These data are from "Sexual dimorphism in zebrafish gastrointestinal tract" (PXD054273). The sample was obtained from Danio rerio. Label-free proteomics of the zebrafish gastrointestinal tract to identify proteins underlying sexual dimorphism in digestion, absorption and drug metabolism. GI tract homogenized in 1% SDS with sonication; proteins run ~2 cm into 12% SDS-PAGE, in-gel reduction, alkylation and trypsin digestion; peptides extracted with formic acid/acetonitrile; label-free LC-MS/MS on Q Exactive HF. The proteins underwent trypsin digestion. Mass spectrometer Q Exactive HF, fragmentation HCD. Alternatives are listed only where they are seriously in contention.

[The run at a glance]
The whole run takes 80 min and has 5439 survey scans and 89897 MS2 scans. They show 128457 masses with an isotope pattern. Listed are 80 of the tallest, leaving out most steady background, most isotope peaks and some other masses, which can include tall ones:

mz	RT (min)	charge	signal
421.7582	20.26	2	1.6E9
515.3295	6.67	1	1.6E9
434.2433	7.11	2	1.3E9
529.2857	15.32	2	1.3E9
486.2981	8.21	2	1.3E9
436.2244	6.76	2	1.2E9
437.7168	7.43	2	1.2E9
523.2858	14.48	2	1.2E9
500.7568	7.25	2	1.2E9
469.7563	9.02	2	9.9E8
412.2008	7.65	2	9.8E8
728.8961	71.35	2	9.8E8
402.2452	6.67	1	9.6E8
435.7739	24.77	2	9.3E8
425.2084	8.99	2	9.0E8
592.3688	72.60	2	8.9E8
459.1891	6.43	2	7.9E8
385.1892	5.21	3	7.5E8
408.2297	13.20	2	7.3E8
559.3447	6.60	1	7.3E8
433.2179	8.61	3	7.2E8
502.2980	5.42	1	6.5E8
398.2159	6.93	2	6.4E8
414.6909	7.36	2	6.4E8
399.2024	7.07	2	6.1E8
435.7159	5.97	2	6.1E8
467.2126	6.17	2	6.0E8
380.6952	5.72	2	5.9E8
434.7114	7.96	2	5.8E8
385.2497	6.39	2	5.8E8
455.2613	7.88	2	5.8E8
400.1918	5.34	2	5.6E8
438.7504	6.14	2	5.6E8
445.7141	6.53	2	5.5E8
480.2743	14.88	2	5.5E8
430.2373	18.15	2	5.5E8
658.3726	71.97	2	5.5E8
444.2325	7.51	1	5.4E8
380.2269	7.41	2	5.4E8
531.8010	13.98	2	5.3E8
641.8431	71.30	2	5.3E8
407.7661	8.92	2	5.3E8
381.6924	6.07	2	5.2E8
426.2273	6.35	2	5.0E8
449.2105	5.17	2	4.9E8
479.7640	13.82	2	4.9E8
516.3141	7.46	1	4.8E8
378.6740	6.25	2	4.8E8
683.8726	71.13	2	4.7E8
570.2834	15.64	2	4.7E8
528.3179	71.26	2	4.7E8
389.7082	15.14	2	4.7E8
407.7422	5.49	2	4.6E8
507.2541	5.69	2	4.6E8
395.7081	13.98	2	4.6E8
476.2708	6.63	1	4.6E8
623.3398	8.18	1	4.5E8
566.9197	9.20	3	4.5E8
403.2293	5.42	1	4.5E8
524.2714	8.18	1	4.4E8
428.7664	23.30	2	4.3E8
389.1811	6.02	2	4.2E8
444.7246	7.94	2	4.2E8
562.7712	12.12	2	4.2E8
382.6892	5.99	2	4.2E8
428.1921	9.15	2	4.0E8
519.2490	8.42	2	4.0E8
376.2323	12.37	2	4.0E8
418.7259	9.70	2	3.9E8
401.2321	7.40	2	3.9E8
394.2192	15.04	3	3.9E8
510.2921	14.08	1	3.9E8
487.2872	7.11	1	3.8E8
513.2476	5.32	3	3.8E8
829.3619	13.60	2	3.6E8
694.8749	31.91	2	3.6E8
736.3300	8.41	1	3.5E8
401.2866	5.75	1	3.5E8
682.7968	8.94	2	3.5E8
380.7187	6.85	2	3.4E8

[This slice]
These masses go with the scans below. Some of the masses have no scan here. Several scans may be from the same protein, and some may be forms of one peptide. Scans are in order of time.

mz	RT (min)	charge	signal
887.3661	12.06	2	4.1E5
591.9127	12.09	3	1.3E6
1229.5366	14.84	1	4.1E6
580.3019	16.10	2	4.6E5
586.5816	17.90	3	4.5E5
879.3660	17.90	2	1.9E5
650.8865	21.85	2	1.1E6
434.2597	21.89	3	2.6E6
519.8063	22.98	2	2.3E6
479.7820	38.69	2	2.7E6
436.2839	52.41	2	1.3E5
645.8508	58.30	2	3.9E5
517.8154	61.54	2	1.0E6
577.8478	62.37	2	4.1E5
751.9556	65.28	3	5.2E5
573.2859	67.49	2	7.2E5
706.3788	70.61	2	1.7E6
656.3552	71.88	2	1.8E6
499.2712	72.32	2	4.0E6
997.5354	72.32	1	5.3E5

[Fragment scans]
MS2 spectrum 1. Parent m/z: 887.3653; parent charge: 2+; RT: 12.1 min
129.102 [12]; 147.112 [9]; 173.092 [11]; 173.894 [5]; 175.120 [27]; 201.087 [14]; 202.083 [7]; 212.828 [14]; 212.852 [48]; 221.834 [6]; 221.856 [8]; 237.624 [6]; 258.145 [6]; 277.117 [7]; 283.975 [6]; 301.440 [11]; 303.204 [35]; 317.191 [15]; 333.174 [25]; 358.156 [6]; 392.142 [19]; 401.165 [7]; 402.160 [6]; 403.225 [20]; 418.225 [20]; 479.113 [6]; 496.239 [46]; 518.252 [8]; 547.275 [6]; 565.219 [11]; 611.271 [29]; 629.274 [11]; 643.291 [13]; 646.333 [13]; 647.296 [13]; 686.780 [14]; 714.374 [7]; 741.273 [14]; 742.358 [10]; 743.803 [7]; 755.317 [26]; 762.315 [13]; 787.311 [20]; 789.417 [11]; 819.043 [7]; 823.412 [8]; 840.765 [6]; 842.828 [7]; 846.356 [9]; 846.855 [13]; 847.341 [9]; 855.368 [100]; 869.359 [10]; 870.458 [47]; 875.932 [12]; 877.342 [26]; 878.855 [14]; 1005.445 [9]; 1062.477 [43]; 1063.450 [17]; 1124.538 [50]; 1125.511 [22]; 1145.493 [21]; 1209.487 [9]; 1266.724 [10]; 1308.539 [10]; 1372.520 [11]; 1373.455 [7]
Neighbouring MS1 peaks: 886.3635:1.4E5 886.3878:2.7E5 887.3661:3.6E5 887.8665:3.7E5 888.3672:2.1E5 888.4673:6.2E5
Peptide call: AESNYM[Oxidation]GKDDEDLDR - firm
Annotated peaks: {"1062.477": "y9", "175.120": "y1", "877.342": "y7", "755.317": "y13-CH4SO(2+)", "1145.493": "y10-CH4SO", "787.311": "y13(2+)", "403.225": "y3", "201.087": "b2", "878.855": "p-NH3(2+)", "686.780": "y11(2+)", "647.296": "y5", "762.315": "y6", "173.092": "a2", "629.274": "y5-H2O", "565.219": "b5", "1005.445": "y8", "1209.487": "y10", "518.252": "y4", "743.803": "y12(2+)", "842.828": "y14-H2O(2+)", "402.160": "b4", "358.156": "internal EDL"}

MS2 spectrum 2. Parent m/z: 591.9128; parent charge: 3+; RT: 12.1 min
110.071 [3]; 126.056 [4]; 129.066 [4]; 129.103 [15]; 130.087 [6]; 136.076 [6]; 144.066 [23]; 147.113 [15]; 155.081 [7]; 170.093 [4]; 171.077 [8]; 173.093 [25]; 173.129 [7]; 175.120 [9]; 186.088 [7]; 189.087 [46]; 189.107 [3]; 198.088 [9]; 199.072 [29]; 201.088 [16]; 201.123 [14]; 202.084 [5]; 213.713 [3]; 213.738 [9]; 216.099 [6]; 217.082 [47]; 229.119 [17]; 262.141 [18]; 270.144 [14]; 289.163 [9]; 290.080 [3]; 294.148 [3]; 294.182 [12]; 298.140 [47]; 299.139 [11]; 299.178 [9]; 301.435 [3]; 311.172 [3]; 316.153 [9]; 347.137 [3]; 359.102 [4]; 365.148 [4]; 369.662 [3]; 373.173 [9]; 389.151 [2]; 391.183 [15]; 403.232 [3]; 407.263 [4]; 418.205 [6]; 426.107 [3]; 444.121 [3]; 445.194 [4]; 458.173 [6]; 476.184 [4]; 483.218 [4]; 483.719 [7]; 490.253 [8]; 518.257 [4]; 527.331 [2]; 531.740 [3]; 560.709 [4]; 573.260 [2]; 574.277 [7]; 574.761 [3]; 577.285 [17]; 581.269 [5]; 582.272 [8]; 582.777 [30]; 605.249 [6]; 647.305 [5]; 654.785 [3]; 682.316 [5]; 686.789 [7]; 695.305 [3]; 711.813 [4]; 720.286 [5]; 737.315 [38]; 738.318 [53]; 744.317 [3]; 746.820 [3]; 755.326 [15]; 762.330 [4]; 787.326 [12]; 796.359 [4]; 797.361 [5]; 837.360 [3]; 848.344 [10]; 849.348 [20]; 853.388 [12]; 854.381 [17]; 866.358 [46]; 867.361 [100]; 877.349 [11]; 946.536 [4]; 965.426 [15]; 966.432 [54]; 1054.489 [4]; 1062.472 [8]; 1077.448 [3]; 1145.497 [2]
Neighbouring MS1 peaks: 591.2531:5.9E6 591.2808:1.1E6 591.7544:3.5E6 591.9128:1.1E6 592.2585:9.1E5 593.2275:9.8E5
Same neutral mass as scan 1, at another charge and at about the same time. The peaks in common include that scan's y3, y4, y5, y6, y7, y9, y11(2+) and y13(2+).
Peptide call: AESNYM[Oxidation]GKDDEDLDR - good
Annotated peaks: {"173.093": "a2", "201.088": "b2", "755.326": "y13-CH4SO(2+)", "787.326": "y13(2+)", "877.349": "y7", "175.120": "y1", "1062.472": "y9", "686.789": "y11(2+)", "136.076": "Y immonium", "605.249": "y10(2+)", "647.305": "y5", "762.330": "y6", "518.257": "y4", "403.232": "y3", "744.317": "y6-H2O", "531.740": "y9(2+)", "573.260": "y10-CH4SO(2+)"}
Likely co-fragmented peptide: DTVEC[Carbamidomethyl]SVEDK, 2+, precursor 591.25. Ions: y1 147.113, b2 217.082, y2 262.141, b3 316.153, y3 391.183, b4 445.194, y4 490.253, y5 577.285, y6 737.315, y7 866.358, y8 965.426

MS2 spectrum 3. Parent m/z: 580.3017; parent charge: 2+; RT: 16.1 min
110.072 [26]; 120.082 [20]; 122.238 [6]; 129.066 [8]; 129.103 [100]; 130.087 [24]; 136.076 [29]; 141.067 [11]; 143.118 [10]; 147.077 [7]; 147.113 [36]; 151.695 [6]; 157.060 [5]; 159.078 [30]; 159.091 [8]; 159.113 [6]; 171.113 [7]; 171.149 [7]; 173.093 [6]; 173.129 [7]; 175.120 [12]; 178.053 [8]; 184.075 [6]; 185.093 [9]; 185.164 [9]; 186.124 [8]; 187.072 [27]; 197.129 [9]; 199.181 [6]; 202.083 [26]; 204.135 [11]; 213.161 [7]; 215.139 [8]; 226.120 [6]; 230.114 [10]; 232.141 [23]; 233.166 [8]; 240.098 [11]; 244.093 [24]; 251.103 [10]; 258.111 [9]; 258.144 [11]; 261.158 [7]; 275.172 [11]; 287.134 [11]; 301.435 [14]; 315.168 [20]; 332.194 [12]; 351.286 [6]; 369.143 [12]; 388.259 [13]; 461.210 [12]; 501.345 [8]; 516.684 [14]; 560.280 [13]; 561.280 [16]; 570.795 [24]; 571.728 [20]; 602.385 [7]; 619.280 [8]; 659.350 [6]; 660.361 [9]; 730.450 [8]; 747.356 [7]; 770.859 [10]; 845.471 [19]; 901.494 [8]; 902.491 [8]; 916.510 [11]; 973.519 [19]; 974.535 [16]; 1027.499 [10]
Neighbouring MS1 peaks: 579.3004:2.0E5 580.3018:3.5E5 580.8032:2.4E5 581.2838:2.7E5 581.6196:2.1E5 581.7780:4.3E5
Peptide call: GEGADQTLLQK - firm
Annotated peaks: {"129.103": "y1-H2O", "147.113": "y1", "159.078": "a2", "187.072": "b2", "130.087": "y1-NH3", "244.093": "b3", "845.471": "y7", "973.519": "y9", "388.259": "y3", "275.172": "y2", "258.144": "y2-NH3", "240.098": "internal EGA-H2O", "916.510": "y8", "258.111": "internal EGA", "501.345": "y4", "730.450": "y6", "602.385": "y5"}

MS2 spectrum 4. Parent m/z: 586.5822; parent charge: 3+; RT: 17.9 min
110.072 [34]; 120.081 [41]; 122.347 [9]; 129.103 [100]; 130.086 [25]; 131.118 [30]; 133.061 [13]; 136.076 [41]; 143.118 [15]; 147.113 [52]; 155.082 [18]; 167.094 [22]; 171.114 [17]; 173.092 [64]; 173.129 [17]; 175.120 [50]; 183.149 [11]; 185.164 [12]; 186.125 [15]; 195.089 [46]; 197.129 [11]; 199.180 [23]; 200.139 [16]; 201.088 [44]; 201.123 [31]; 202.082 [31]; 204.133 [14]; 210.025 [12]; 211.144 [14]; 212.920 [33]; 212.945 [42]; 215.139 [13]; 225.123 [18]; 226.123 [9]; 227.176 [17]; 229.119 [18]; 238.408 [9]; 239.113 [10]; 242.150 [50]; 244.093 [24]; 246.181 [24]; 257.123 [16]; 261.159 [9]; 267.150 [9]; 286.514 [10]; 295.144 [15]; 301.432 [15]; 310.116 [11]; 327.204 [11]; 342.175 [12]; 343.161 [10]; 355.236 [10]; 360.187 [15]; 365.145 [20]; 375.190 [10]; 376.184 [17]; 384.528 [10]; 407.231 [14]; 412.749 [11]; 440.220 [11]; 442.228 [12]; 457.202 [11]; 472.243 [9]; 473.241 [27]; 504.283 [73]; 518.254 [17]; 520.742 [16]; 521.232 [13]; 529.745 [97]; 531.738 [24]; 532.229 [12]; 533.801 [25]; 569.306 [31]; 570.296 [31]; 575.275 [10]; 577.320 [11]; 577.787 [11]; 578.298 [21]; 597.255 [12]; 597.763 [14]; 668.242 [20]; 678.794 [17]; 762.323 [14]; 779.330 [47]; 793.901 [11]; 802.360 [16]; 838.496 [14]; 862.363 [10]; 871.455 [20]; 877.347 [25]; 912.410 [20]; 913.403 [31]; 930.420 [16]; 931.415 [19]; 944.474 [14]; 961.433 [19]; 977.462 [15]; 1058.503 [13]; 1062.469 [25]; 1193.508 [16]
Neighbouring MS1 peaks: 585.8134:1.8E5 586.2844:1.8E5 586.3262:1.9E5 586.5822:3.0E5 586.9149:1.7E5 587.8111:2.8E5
Relative to scan 1, this peptide measures about 15.99 Da lighter. Shared peaks include scan 1's b2, y1, y4, y6, y7 and y9. Shifted by that mass, divided by the ion's charge: that scan's y10 to 1193.508, y11(2+) to 678.794, y13(2+) to 779.330.
Peptide call: AESNYMGKDDEDLDR - firm
Annotated peaks: {"173.092": "a2", "175.120": "y1", "779.330": "y13(2+)", "201.088": "b2", "136.076": "Y immonium", "1062.469": "y9", "877.347": "y7", "531.738": "y9(2+)", "678.794": "y11(2+)", "518.254": "y4", "1193.508": "y10", "762.323": "y6", "597.255": "y10(2+)"}

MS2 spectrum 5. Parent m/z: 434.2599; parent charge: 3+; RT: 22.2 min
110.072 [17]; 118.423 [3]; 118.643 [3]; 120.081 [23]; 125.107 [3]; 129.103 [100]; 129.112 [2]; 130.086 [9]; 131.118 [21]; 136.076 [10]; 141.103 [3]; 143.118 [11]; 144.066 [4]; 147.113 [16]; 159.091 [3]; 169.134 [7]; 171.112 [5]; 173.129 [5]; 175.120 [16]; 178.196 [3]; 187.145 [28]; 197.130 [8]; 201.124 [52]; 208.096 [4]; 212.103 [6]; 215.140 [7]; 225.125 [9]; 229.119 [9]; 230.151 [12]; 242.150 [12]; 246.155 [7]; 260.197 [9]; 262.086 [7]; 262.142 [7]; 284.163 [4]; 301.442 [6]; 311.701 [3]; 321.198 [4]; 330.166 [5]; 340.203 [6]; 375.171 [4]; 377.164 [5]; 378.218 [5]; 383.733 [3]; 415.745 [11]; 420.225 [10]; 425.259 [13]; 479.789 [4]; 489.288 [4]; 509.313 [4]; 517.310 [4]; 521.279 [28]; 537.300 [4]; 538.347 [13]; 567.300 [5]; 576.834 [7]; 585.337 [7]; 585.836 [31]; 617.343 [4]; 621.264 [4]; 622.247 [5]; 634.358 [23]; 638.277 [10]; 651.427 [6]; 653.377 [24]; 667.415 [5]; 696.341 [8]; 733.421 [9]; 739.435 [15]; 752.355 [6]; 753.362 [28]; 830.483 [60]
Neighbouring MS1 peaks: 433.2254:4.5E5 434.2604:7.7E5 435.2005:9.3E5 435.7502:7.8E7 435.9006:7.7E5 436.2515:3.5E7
Peptide call: LQTKPVITC[Carbamidomethyl]LK - firm
Annotated peaks: {"129.103": "y1-H2O", "830.483": "y7", "585.836": "y10-NH3(2+)", "521.279": "y4", "634.358": "y5", "147.113": "y1", "242.150": "b2", "415.745": "y7(2+)", "420.225": "y3", "130.086": "y1-NH3", "733.421": "y6", "260.197": "y2", "225.125": "b2-NH3", "585.337": "y10-H2O(2+)", "667.415": "b6", "375.171": "internal ITC[Carbamidomethyl]", "479.789": "y8(2+)"}

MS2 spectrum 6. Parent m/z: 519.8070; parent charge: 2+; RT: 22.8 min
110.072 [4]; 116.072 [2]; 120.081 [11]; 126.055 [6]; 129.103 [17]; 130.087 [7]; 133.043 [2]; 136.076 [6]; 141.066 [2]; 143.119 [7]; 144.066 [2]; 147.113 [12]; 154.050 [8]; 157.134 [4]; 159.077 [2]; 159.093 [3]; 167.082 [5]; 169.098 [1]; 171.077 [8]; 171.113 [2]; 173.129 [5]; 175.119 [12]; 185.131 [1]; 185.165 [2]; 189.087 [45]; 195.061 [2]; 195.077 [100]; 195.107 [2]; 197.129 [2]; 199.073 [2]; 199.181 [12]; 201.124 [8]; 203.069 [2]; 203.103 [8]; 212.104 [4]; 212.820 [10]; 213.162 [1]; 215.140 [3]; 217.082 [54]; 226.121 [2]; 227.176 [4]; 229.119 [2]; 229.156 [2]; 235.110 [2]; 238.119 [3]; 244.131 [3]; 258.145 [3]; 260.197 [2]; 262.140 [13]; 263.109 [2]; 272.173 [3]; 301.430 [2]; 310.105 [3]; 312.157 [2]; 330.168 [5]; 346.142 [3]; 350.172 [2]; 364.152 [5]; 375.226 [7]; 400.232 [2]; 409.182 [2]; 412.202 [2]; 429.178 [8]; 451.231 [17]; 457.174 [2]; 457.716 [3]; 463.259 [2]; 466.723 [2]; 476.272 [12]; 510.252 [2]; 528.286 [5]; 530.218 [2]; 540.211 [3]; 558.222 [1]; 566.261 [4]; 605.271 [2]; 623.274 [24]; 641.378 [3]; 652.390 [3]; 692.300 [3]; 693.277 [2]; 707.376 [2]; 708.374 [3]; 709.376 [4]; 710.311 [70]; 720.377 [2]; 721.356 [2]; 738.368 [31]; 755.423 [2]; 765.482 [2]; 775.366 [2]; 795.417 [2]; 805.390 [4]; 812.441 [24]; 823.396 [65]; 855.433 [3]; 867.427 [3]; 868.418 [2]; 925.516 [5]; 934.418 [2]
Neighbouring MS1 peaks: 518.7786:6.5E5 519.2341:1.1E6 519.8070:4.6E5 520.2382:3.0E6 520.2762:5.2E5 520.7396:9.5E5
Peptide call: ILGNLQQPR - good
Annotated peaks: {"812.441": "y7", "175.119": "y1", "199.181": "a2", "925.516": "y8", "528.286": "y4", "227.176": "b2", "641.378": "y5", "272.173": "y2", "400.232": "y3", "795.417": "y7-NH3", "755.423": "y6", "463.259": "y8(2+)"}

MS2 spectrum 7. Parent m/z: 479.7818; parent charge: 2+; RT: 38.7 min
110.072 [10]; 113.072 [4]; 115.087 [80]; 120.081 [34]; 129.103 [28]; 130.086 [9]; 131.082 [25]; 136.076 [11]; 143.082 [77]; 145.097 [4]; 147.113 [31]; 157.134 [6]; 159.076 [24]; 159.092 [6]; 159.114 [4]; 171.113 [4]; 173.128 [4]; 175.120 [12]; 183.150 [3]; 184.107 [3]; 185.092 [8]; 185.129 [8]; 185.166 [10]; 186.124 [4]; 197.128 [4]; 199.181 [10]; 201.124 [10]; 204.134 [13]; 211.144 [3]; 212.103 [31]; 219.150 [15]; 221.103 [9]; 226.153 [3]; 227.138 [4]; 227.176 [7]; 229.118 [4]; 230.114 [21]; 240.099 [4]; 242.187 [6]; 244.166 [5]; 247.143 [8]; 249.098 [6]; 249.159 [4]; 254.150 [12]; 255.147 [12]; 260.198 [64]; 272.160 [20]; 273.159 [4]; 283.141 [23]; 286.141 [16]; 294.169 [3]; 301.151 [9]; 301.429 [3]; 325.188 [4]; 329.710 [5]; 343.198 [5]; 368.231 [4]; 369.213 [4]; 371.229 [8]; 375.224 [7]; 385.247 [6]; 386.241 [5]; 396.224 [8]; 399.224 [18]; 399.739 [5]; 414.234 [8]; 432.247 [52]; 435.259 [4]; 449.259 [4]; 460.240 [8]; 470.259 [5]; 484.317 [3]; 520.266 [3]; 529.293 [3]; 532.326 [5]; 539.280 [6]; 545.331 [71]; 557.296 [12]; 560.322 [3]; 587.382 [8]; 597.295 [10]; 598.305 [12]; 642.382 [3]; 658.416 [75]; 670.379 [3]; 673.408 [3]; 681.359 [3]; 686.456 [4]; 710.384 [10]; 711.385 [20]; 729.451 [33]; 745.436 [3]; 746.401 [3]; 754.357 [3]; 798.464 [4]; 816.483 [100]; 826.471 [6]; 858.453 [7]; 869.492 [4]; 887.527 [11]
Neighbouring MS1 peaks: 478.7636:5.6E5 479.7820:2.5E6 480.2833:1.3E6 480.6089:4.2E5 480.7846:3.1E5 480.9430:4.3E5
Peptide call: AASALLGDIK - firm
Annotated peaks: {"816.483": "y8", "115.087": "a2", "143.082": "b2", "658.416": "y6", "545.331": "y5", "260.198": "y2", "432.247": "y4", "729.451": "y7", "147.113": "y1", "212.103": "b3-H2O", "129.103": "y1-H2O", "131.082": "internal AS-CO", "159.076": "internal AS", "283.141": "b4-H2O", "230.114": "b3", "272.160": "internal SAL", "399.224": "internal LLGD", "286.141": "internal LGD", "254.150": "internal SAL-H2O", "887.527": "y9", "201.124": "internal DI-CO", "199.181": "internal LL-CO", "130.086": "y1-NH3", "301.151": "b4", "414.234": "b5", "185.129": "internal AL", "396.224": "b5-H2O", "375.224": "y3", "227.176": "internal LL", "242.187": "y2-H2O", "157.134": "internal AL-CO", "385.247": "internal SALL", "399.739": "y8-H2O(2+)", "343.198": "internal ASAL", "329.710": "y6(2+)", "386.241": "a5", "435.259": "y9-H2O(2+)", "229.118": "internal DI", "171.113": "internal LG", "681.359": "b8-H2O"}

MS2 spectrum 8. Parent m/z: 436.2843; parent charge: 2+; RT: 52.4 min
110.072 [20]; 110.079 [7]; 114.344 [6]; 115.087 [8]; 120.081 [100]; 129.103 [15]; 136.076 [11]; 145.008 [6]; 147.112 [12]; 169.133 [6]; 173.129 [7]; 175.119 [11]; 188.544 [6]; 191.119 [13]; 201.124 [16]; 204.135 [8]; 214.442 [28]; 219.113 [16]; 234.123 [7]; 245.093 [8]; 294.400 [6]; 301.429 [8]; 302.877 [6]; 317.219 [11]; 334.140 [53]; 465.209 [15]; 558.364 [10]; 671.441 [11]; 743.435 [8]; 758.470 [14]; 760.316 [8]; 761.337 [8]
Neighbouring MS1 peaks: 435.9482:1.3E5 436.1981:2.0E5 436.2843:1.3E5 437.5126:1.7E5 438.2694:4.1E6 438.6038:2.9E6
Peptide call: none found

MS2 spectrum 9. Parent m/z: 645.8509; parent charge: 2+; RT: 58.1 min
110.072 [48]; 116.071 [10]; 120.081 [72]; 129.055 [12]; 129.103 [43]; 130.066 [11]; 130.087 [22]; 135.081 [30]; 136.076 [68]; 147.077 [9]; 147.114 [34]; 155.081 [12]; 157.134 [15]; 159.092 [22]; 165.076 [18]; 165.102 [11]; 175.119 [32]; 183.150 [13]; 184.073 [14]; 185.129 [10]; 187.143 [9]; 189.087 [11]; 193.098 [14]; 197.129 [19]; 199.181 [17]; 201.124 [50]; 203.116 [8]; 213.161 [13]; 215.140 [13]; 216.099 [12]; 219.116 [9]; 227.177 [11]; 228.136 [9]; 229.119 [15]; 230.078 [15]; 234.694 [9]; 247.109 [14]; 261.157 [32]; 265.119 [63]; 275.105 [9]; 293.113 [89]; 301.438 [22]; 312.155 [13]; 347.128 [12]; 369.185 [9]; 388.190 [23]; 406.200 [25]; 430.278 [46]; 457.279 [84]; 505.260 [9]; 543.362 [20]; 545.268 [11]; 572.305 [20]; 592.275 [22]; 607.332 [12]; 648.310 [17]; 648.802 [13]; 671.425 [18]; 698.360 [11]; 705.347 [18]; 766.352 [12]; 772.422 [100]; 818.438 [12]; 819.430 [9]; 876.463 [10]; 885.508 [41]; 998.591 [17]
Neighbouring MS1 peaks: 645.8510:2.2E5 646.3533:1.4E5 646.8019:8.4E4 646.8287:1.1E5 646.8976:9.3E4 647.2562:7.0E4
Peptide call: EYLISIDPVNK - firm
Annotated peaks: {"772.422": "y7", "293.113": "b2", "457.279": "y4", "136.076": "Y immonium", "265.119": "a2", "201.124": "internal IS", "129.103": "y1-H2O", "885.508": "y8", "147.114": "y1", "261.157": "y2", "406.200": "b3", "388.190": "b3-H2O", "130.087": "y1-NH3", "572.305": "y5", "197.129": "internal PV", "199.181": "internal LI-CO", "998.591": "y9", "229.119": "internal ID", "312.155": "internal DPV", "227.177": "internal LI", "275.105": "b2-H2O"}

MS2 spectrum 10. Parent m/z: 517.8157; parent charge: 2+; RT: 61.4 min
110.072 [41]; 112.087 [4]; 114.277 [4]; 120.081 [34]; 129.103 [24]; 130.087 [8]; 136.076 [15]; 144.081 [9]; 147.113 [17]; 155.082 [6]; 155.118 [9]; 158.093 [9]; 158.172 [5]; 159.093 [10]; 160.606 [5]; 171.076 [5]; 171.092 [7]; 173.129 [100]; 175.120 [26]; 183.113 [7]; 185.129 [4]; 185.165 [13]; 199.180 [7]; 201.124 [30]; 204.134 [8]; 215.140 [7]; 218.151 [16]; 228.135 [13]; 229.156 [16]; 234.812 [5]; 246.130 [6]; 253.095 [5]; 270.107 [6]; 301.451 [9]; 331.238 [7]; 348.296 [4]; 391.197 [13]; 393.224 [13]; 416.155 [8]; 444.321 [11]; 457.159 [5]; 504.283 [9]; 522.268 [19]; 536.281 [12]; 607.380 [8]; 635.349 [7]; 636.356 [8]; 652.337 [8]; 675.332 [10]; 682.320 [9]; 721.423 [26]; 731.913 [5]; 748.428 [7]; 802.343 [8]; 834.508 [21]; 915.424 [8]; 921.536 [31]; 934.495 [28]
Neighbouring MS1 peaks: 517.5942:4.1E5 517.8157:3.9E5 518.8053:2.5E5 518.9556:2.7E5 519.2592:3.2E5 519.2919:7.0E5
Peptide call: LSLNYLIAK - firm
Annotated peaks: {"173.129": "a2", "921.536": "y8", "201.124": "b2", "721.423": "y6", "129.103": "y1-H2O", "834.508": "y7", "147.113": "y1", "218.151": "y2", "136.076": "Y immonium", "391.197": "internal LNY", "444.321": "y4", "504.283": "internal LNYL", "130.087": "y1-NH3", "607.380": "y5", "183.113": "b2-H2O", "331.238": "y3"}
Likely co-fragmented peptide: SIYDHGELLEFAR, 3+, precursor 517.26. Ions: y1 175.120, y3 393.224, y4 522.268, y5 635.349, b7 802.343, b8 915.424

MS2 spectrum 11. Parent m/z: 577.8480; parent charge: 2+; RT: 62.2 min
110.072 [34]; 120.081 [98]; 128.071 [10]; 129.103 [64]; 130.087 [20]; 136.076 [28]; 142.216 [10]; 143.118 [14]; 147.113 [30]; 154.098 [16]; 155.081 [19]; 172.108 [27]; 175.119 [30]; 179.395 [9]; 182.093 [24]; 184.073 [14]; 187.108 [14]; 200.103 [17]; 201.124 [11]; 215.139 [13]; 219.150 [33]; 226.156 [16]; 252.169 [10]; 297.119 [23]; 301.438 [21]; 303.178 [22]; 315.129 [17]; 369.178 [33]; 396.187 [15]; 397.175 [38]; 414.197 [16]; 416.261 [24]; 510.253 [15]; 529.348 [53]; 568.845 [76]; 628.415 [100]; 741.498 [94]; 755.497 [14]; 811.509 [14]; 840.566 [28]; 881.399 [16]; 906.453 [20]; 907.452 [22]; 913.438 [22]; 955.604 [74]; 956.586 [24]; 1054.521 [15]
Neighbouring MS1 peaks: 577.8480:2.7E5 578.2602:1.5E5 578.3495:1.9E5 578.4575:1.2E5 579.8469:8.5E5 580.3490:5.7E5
Peptide call: QADVIVLLGAR - firm
Annotated peaks: {"628.415": "y6", "741.498": "y7", "568.845": "p-H2O(2+)", "955.604": "y9", "529.348": "y5", "397.175": "b4-NH3", "175.119": "y1", "840.566": "y8", "172.108": "a2", "416.261": "y4", "182.093": "b2-H2O", "297.119": "b3-H2O", "303.178": "y3", "315.129": "b3", "200.103": "b2", "414.197": "b4", "510.253": "b5-NH3", "396.187": "b4-H2O"}

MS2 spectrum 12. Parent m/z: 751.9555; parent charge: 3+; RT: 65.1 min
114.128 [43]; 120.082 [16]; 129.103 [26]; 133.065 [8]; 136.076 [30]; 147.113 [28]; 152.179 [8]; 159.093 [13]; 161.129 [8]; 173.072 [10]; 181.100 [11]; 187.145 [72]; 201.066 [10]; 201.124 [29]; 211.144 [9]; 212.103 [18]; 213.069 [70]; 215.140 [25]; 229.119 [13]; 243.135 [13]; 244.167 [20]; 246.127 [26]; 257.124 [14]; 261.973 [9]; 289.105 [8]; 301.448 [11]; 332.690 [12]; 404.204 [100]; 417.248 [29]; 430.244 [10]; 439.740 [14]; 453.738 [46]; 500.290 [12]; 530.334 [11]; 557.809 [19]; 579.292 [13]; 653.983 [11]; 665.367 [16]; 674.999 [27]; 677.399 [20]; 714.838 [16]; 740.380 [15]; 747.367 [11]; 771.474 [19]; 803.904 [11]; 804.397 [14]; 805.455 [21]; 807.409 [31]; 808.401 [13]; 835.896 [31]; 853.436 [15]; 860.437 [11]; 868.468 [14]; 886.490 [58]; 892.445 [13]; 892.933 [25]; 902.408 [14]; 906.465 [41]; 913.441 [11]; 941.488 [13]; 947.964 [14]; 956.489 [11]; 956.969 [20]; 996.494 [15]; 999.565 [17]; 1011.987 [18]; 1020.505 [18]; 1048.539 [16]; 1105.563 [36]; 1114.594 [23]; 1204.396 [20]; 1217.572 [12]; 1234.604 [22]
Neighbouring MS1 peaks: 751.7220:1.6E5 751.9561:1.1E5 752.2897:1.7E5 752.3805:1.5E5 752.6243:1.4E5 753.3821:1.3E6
Peptide call: unidentified

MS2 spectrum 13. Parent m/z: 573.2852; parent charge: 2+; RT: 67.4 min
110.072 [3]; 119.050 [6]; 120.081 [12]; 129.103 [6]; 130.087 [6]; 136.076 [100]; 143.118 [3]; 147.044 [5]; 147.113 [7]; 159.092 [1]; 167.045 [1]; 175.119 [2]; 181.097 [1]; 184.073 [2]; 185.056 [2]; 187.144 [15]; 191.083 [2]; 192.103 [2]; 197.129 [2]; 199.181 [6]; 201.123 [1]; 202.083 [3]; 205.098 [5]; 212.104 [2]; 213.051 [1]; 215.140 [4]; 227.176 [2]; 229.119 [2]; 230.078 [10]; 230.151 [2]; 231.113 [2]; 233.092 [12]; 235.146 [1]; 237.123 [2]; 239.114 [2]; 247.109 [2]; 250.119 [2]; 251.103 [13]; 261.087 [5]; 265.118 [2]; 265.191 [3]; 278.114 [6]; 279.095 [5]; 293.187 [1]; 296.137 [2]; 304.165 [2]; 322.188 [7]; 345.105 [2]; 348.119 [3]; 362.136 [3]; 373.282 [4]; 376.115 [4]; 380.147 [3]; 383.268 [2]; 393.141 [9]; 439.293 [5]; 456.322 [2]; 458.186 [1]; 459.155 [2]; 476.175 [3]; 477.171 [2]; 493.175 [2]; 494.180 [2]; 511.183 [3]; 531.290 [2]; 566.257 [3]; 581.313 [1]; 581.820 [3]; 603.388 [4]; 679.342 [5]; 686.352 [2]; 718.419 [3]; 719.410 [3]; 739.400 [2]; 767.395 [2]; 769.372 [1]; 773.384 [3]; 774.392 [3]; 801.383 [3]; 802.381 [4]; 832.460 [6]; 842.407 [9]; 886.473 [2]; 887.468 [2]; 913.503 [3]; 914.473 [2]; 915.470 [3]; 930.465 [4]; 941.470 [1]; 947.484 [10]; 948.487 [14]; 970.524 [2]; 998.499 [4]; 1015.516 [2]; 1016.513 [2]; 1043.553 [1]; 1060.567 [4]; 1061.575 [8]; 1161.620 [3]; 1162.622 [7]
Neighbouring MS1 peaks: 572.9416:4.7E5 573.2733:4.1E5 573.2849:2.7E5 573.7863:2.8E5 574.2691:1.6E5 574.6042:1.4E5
Peptide call: FGVYIEDFR - firm
Annotated peaks: {"136.076": "Y immonium", "120.081": "F immonium", "842.407": "y6", "322.188": "y2", "205.098": "b2", "679.342": "y5", "998.499": "y8", "566.257": "y4", "304.165": "b3", "175.119": "y1", "941.470": "y7"}

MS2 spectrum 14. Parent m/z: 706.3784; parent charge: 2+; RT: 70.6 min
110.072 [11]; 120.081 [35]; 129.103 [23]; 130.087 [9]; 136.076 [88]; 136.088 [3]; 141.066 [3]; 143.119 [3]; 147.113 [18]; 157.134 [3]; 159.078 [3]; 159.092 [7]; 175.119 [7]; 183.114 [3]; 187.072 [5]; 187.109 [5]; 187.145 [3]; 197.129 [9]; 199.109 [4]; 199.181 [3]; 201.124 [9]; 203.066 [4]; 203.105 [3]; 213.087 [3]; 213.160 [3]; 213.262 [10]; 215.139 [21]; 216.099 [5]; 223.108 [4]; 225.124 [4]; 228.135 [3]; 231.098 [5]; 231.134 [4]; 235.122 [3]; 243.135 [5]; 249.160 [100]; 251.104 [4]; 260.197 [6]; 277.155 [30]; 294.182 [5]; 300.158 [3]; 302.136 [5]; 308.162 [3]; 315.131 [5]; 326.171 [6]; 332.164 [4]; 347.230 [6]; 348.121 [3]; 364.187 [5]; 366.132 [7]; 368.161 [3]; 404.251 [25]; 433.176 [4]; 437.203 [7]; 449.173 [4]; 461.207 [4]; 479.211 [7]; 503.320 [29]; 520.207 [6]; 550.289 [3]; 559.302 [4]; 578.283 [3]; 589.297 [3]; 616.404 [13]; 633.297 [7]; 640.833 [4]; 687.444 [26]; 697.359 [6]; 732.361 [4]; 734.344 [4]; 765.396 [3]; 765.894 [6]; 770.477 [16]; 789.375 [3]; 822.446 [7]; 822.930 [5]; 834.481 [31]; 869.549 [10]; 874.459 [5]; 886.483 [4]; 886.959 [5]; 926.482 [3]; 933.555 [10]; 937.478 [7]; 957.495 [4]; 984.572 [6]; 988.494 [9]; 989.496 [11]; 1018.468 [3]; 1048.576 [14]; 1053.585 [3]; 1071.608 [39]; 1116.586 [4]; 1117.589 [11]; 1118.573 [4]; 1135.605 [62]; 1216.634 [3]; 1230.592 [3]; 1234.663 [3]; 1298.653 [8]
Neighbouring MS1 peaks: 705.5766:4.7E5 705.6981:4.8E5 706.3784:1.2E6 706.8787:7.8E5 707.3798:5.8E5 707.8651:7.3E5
Peptide call: LYSDVM[Oxidation]AIVGSLK - firm
Annotated peaks: {"249.160": "a2", "136.076": "Y immonium", "1135.605": "y11", "1071.608": "y11-CH4SO", "834.481": "y8", "277.155": "b2", "503.320": "y5", "687.444": "y7", "404.251": "y4", "129.103": "y1-H2O", "147.113": "y1", "770.477": "y8-CH4SO", "1048.576": "y10", "616.404": "y6", "1117.589": "y11-H2O", "933.555": "y9", "869.549": "y9-CH4SO", "201.124": "internal SL", "130.087": "y1-NH3", "366.132": "internal YSD", "479.211": "b4", "984.572": "y10-CH4SO", "260.197": "y2", "347.230": "y3", "364.187": "b3", "302.136": "internal SDV", "461.207": "b4-H2O", "433.176": "internal DVM[Oxidation]A", "559.302": "y11-H2O(2+)", "1118.573": "y11-NH3", "732.361": "b7-CH4SO", "449.173": "internal SDVM[Oxidation]", "223.108": "internal YS-CO", "251.104": "internal YS", "203.066": "internal SD", "332.164": "internal M[Oxidation]AI", "640.833": "y12-H2O(2+)", "550.289": "a5", "183.114": "internal SL-H2O", "578.283": "b5", "1234.663": "y12-CH4SO", "348.121": "internal YSD-H2O", "213.160": "internal IV"}

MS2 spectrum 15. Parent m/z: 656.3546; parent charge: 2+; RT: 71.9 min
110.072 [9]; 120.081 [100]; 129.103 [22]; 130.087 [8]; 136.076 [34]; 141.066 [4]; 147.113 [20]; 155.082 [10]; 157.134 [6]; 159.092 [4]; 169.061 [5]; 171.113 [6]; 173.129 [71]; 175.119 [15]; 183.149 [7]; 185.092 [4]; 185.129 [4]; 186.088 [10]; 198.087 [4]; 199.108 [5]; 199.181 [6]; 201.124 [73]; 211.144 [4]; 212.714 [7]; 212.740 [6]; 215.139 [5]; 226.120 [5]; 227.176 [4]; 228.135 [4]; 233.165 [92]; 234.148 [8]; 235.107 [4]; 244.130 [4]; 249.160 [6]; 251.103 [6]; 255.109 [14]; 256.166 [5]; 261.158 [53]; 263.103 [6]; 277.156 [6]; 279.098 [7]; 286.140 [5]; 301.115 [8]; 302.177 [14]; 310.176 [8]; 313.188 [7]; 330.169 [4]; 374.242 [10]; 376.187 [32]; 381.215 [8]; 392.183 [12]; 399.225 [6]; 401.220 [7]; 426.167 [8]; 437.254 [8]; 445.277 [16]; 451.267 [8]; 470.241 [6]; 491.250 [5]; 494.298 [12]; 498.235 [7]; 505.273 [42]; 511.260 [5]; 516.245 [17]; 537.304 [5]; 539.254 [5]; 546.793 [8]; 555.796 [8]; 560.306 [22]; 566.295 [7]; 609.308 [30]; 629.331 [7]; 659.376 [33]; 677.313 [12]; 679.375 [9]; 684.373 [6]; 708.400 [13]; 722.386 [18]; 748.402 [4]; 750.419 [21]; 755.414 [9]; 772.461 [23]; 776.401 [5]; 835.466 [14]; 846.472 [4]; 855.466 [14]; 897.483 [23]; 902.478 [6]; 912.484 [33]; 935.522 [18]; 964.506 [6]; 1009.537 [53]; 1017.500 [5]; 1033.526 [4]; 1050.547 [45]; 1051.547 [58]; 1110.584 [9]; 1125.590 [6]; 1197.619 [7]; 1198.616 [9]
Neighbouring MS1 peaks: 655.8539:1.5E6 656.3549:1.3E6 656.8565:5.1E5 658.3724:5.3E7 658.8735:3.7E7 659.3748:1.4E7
Peptide call: LFDYLVDAINK as its M+1 isotope - firm
Annotated peaks: {"120.081": "F immonium", "233.165": "a2", "1051.547": "b9 13C", "261.158": "b2", "1050.547": "b9", "136.076": "Y immonium", "659.376": "y6", "376.187": "b3", "772.461": "y7", "560.306": "y5", "129.103": "y1-H2O", "147.113": "y1", "935.522": "y8", "445.277": "y4", "392.183": "internal DYL", "374.242": "y3", "1198.616": "y10 13C", "130.087": "y1-NH3", "426.167": "internal FDY", "1197.619": "y10", "399.225": "internal LVDA", "539.254": "b4", "511.260": "a4", "286.140": "internal VDA", "491.250": "internal DYLV", "244.130": "y2-NH3", "1033.526": "y9-NH3"}

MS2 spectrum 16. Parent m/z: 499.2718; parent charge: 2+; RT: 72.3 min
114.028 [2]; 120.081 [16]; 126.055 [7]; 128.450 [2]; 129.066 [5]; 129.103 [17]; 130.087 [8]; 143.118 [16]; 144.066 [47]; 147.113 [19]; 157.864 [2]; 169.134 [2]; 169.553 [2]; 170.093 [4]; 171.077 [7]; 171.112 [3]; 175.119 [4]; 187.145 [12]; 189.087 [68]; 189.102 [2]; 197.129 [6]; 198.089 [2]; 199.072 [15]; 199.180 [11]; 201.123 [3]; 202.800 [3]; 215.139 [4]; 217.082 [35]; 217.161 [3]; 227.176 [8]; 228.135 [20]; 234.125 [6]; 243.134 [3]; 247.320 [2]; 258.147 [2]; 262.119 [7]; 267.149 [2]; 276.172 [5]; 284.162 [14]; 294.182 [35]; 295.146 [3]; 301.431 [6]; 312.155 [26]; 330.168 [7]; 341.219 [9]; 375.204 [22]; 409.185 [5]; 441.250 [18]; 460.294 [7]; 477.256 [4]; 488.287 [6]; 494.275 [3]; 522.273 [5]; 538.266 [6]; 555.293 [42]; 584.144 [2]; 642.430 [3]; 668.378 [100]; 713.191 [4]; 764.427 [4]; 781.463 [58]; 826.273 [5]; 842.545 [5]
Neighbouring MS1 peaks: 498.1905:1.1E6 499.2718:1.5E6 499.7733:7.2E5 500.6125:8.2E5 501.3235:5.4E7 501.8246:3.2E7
Peptide call: DTILNFFK - firm
Annotated peaks: {"668.378": "y5", "189.087": "a2", "781.463": "y6", "555.293": "y4", "294.182": "y2", "217.082": "b2", "312.155": "b3-H2O", "375.204": "internal LNF", "228.135": "internal LN", "147.113": "y1", "441.250": "y3", "129.103": "y1-H2O", "120.081": "F immonium", "199.072": "b2-H2O", "187.145": "internal TI-CO", "199.180": "internal IL-CO", "341.219": "internal ILN", "130.087": "y1-NH3", "227.176": "internal IL", "262.119": "internal NF", "330.168": "b3", "538.266": "y4-NH3", "488.287": "internal ILNF", "234.125": "internal NF-CO", "197.129": "internal TI-H2O", "409.185": "internal NFF", "522.273": "internal LNFF", "276.172": "y2-H2O", "215.139": "internal TI", "295.146": "internal FF", "267.149": "internal FF-CO"}

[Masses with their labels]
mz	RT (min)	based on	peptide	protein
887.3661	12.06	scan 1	AESNYM[Oxidation]GKDDEDLDR	tspan6
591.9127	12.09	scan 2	AESNYM[Oxidation]GKDDEDLDR	tspan6
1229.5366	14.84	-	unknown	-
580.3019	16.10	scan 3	GEGADQTLLQK	myo1eb
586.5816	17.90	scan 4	AESNYMGKDDEDLDR	tspan6
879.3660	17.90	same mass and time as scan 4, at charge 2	AESNYMGKDDEDLDR	tspan6
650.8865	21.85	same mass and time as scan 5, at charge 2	LQTKPVITC[Carbamidomethyl]LK	tspan6
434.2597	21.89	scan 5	LQTKPVITC[Carbamidomethyl]LK	tspan6
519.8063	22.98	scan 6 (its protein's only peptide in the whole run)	ILGNLQQPR	pnpla6 (rests on one peptide)
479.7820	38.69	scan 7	AASALLGDIK	hacl1
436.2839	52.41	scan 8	unknown	-
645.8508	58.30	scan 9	EYLISIDPVNK	crot
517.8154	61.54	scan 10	LSLNYLIAK	gramd4b
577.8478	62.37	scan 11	QADVIVLLGAR	hacl1
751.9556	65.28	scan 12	unknown	-
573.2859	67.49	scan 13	FGVYIEDFR	gramd4b
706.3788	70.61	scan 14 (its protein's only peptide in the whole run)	LYSDVM[Oxidation]AIVGSLK	c19orf12b2 (rests on one peptide)
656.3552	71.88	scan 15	LFDYLVDAINK as its M+1 isotope	myo1eb
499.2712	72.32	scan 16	DTILNFFK	crot
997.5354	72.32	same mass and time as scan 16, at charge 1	DTILNFFK	crot

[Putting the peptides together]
- Scans 1, 2, 4 and 5: 2 peptides of Tetraspanin (tspan6, Q7SXT2). These scans cover residues 8-18 and 129-143 of its 251 residues.
- Scans 3 and 15: 2 peptides of Osteoclast-stimulating factor 1 (myo1eb, Q6PFT4). These scans cover residues 361-371 and 472-482 of its 1096 residues.
- Scans 7 and 11: 2 peptides of 2-hydroxyacyl-CoA lyase 1 (hacl1, Q6NYI5). These scans cover residues 262-272 and 307-316 of its 568 residues.
- Scans 9 and 16: 2 peptides of Peroxisomal carnitine O-octanoyltransferase (crot, A0AB32T829). These scans cover residues 174-181 and 253-263 of its 612 residues.
- Scans 10 and 13: 2 peptides of GRAM domain-containing protein 4 isoform X1 (gramd4b, A0A8M2BA25). These scans cover residues 200-208 and 288-296 of its 645 residues.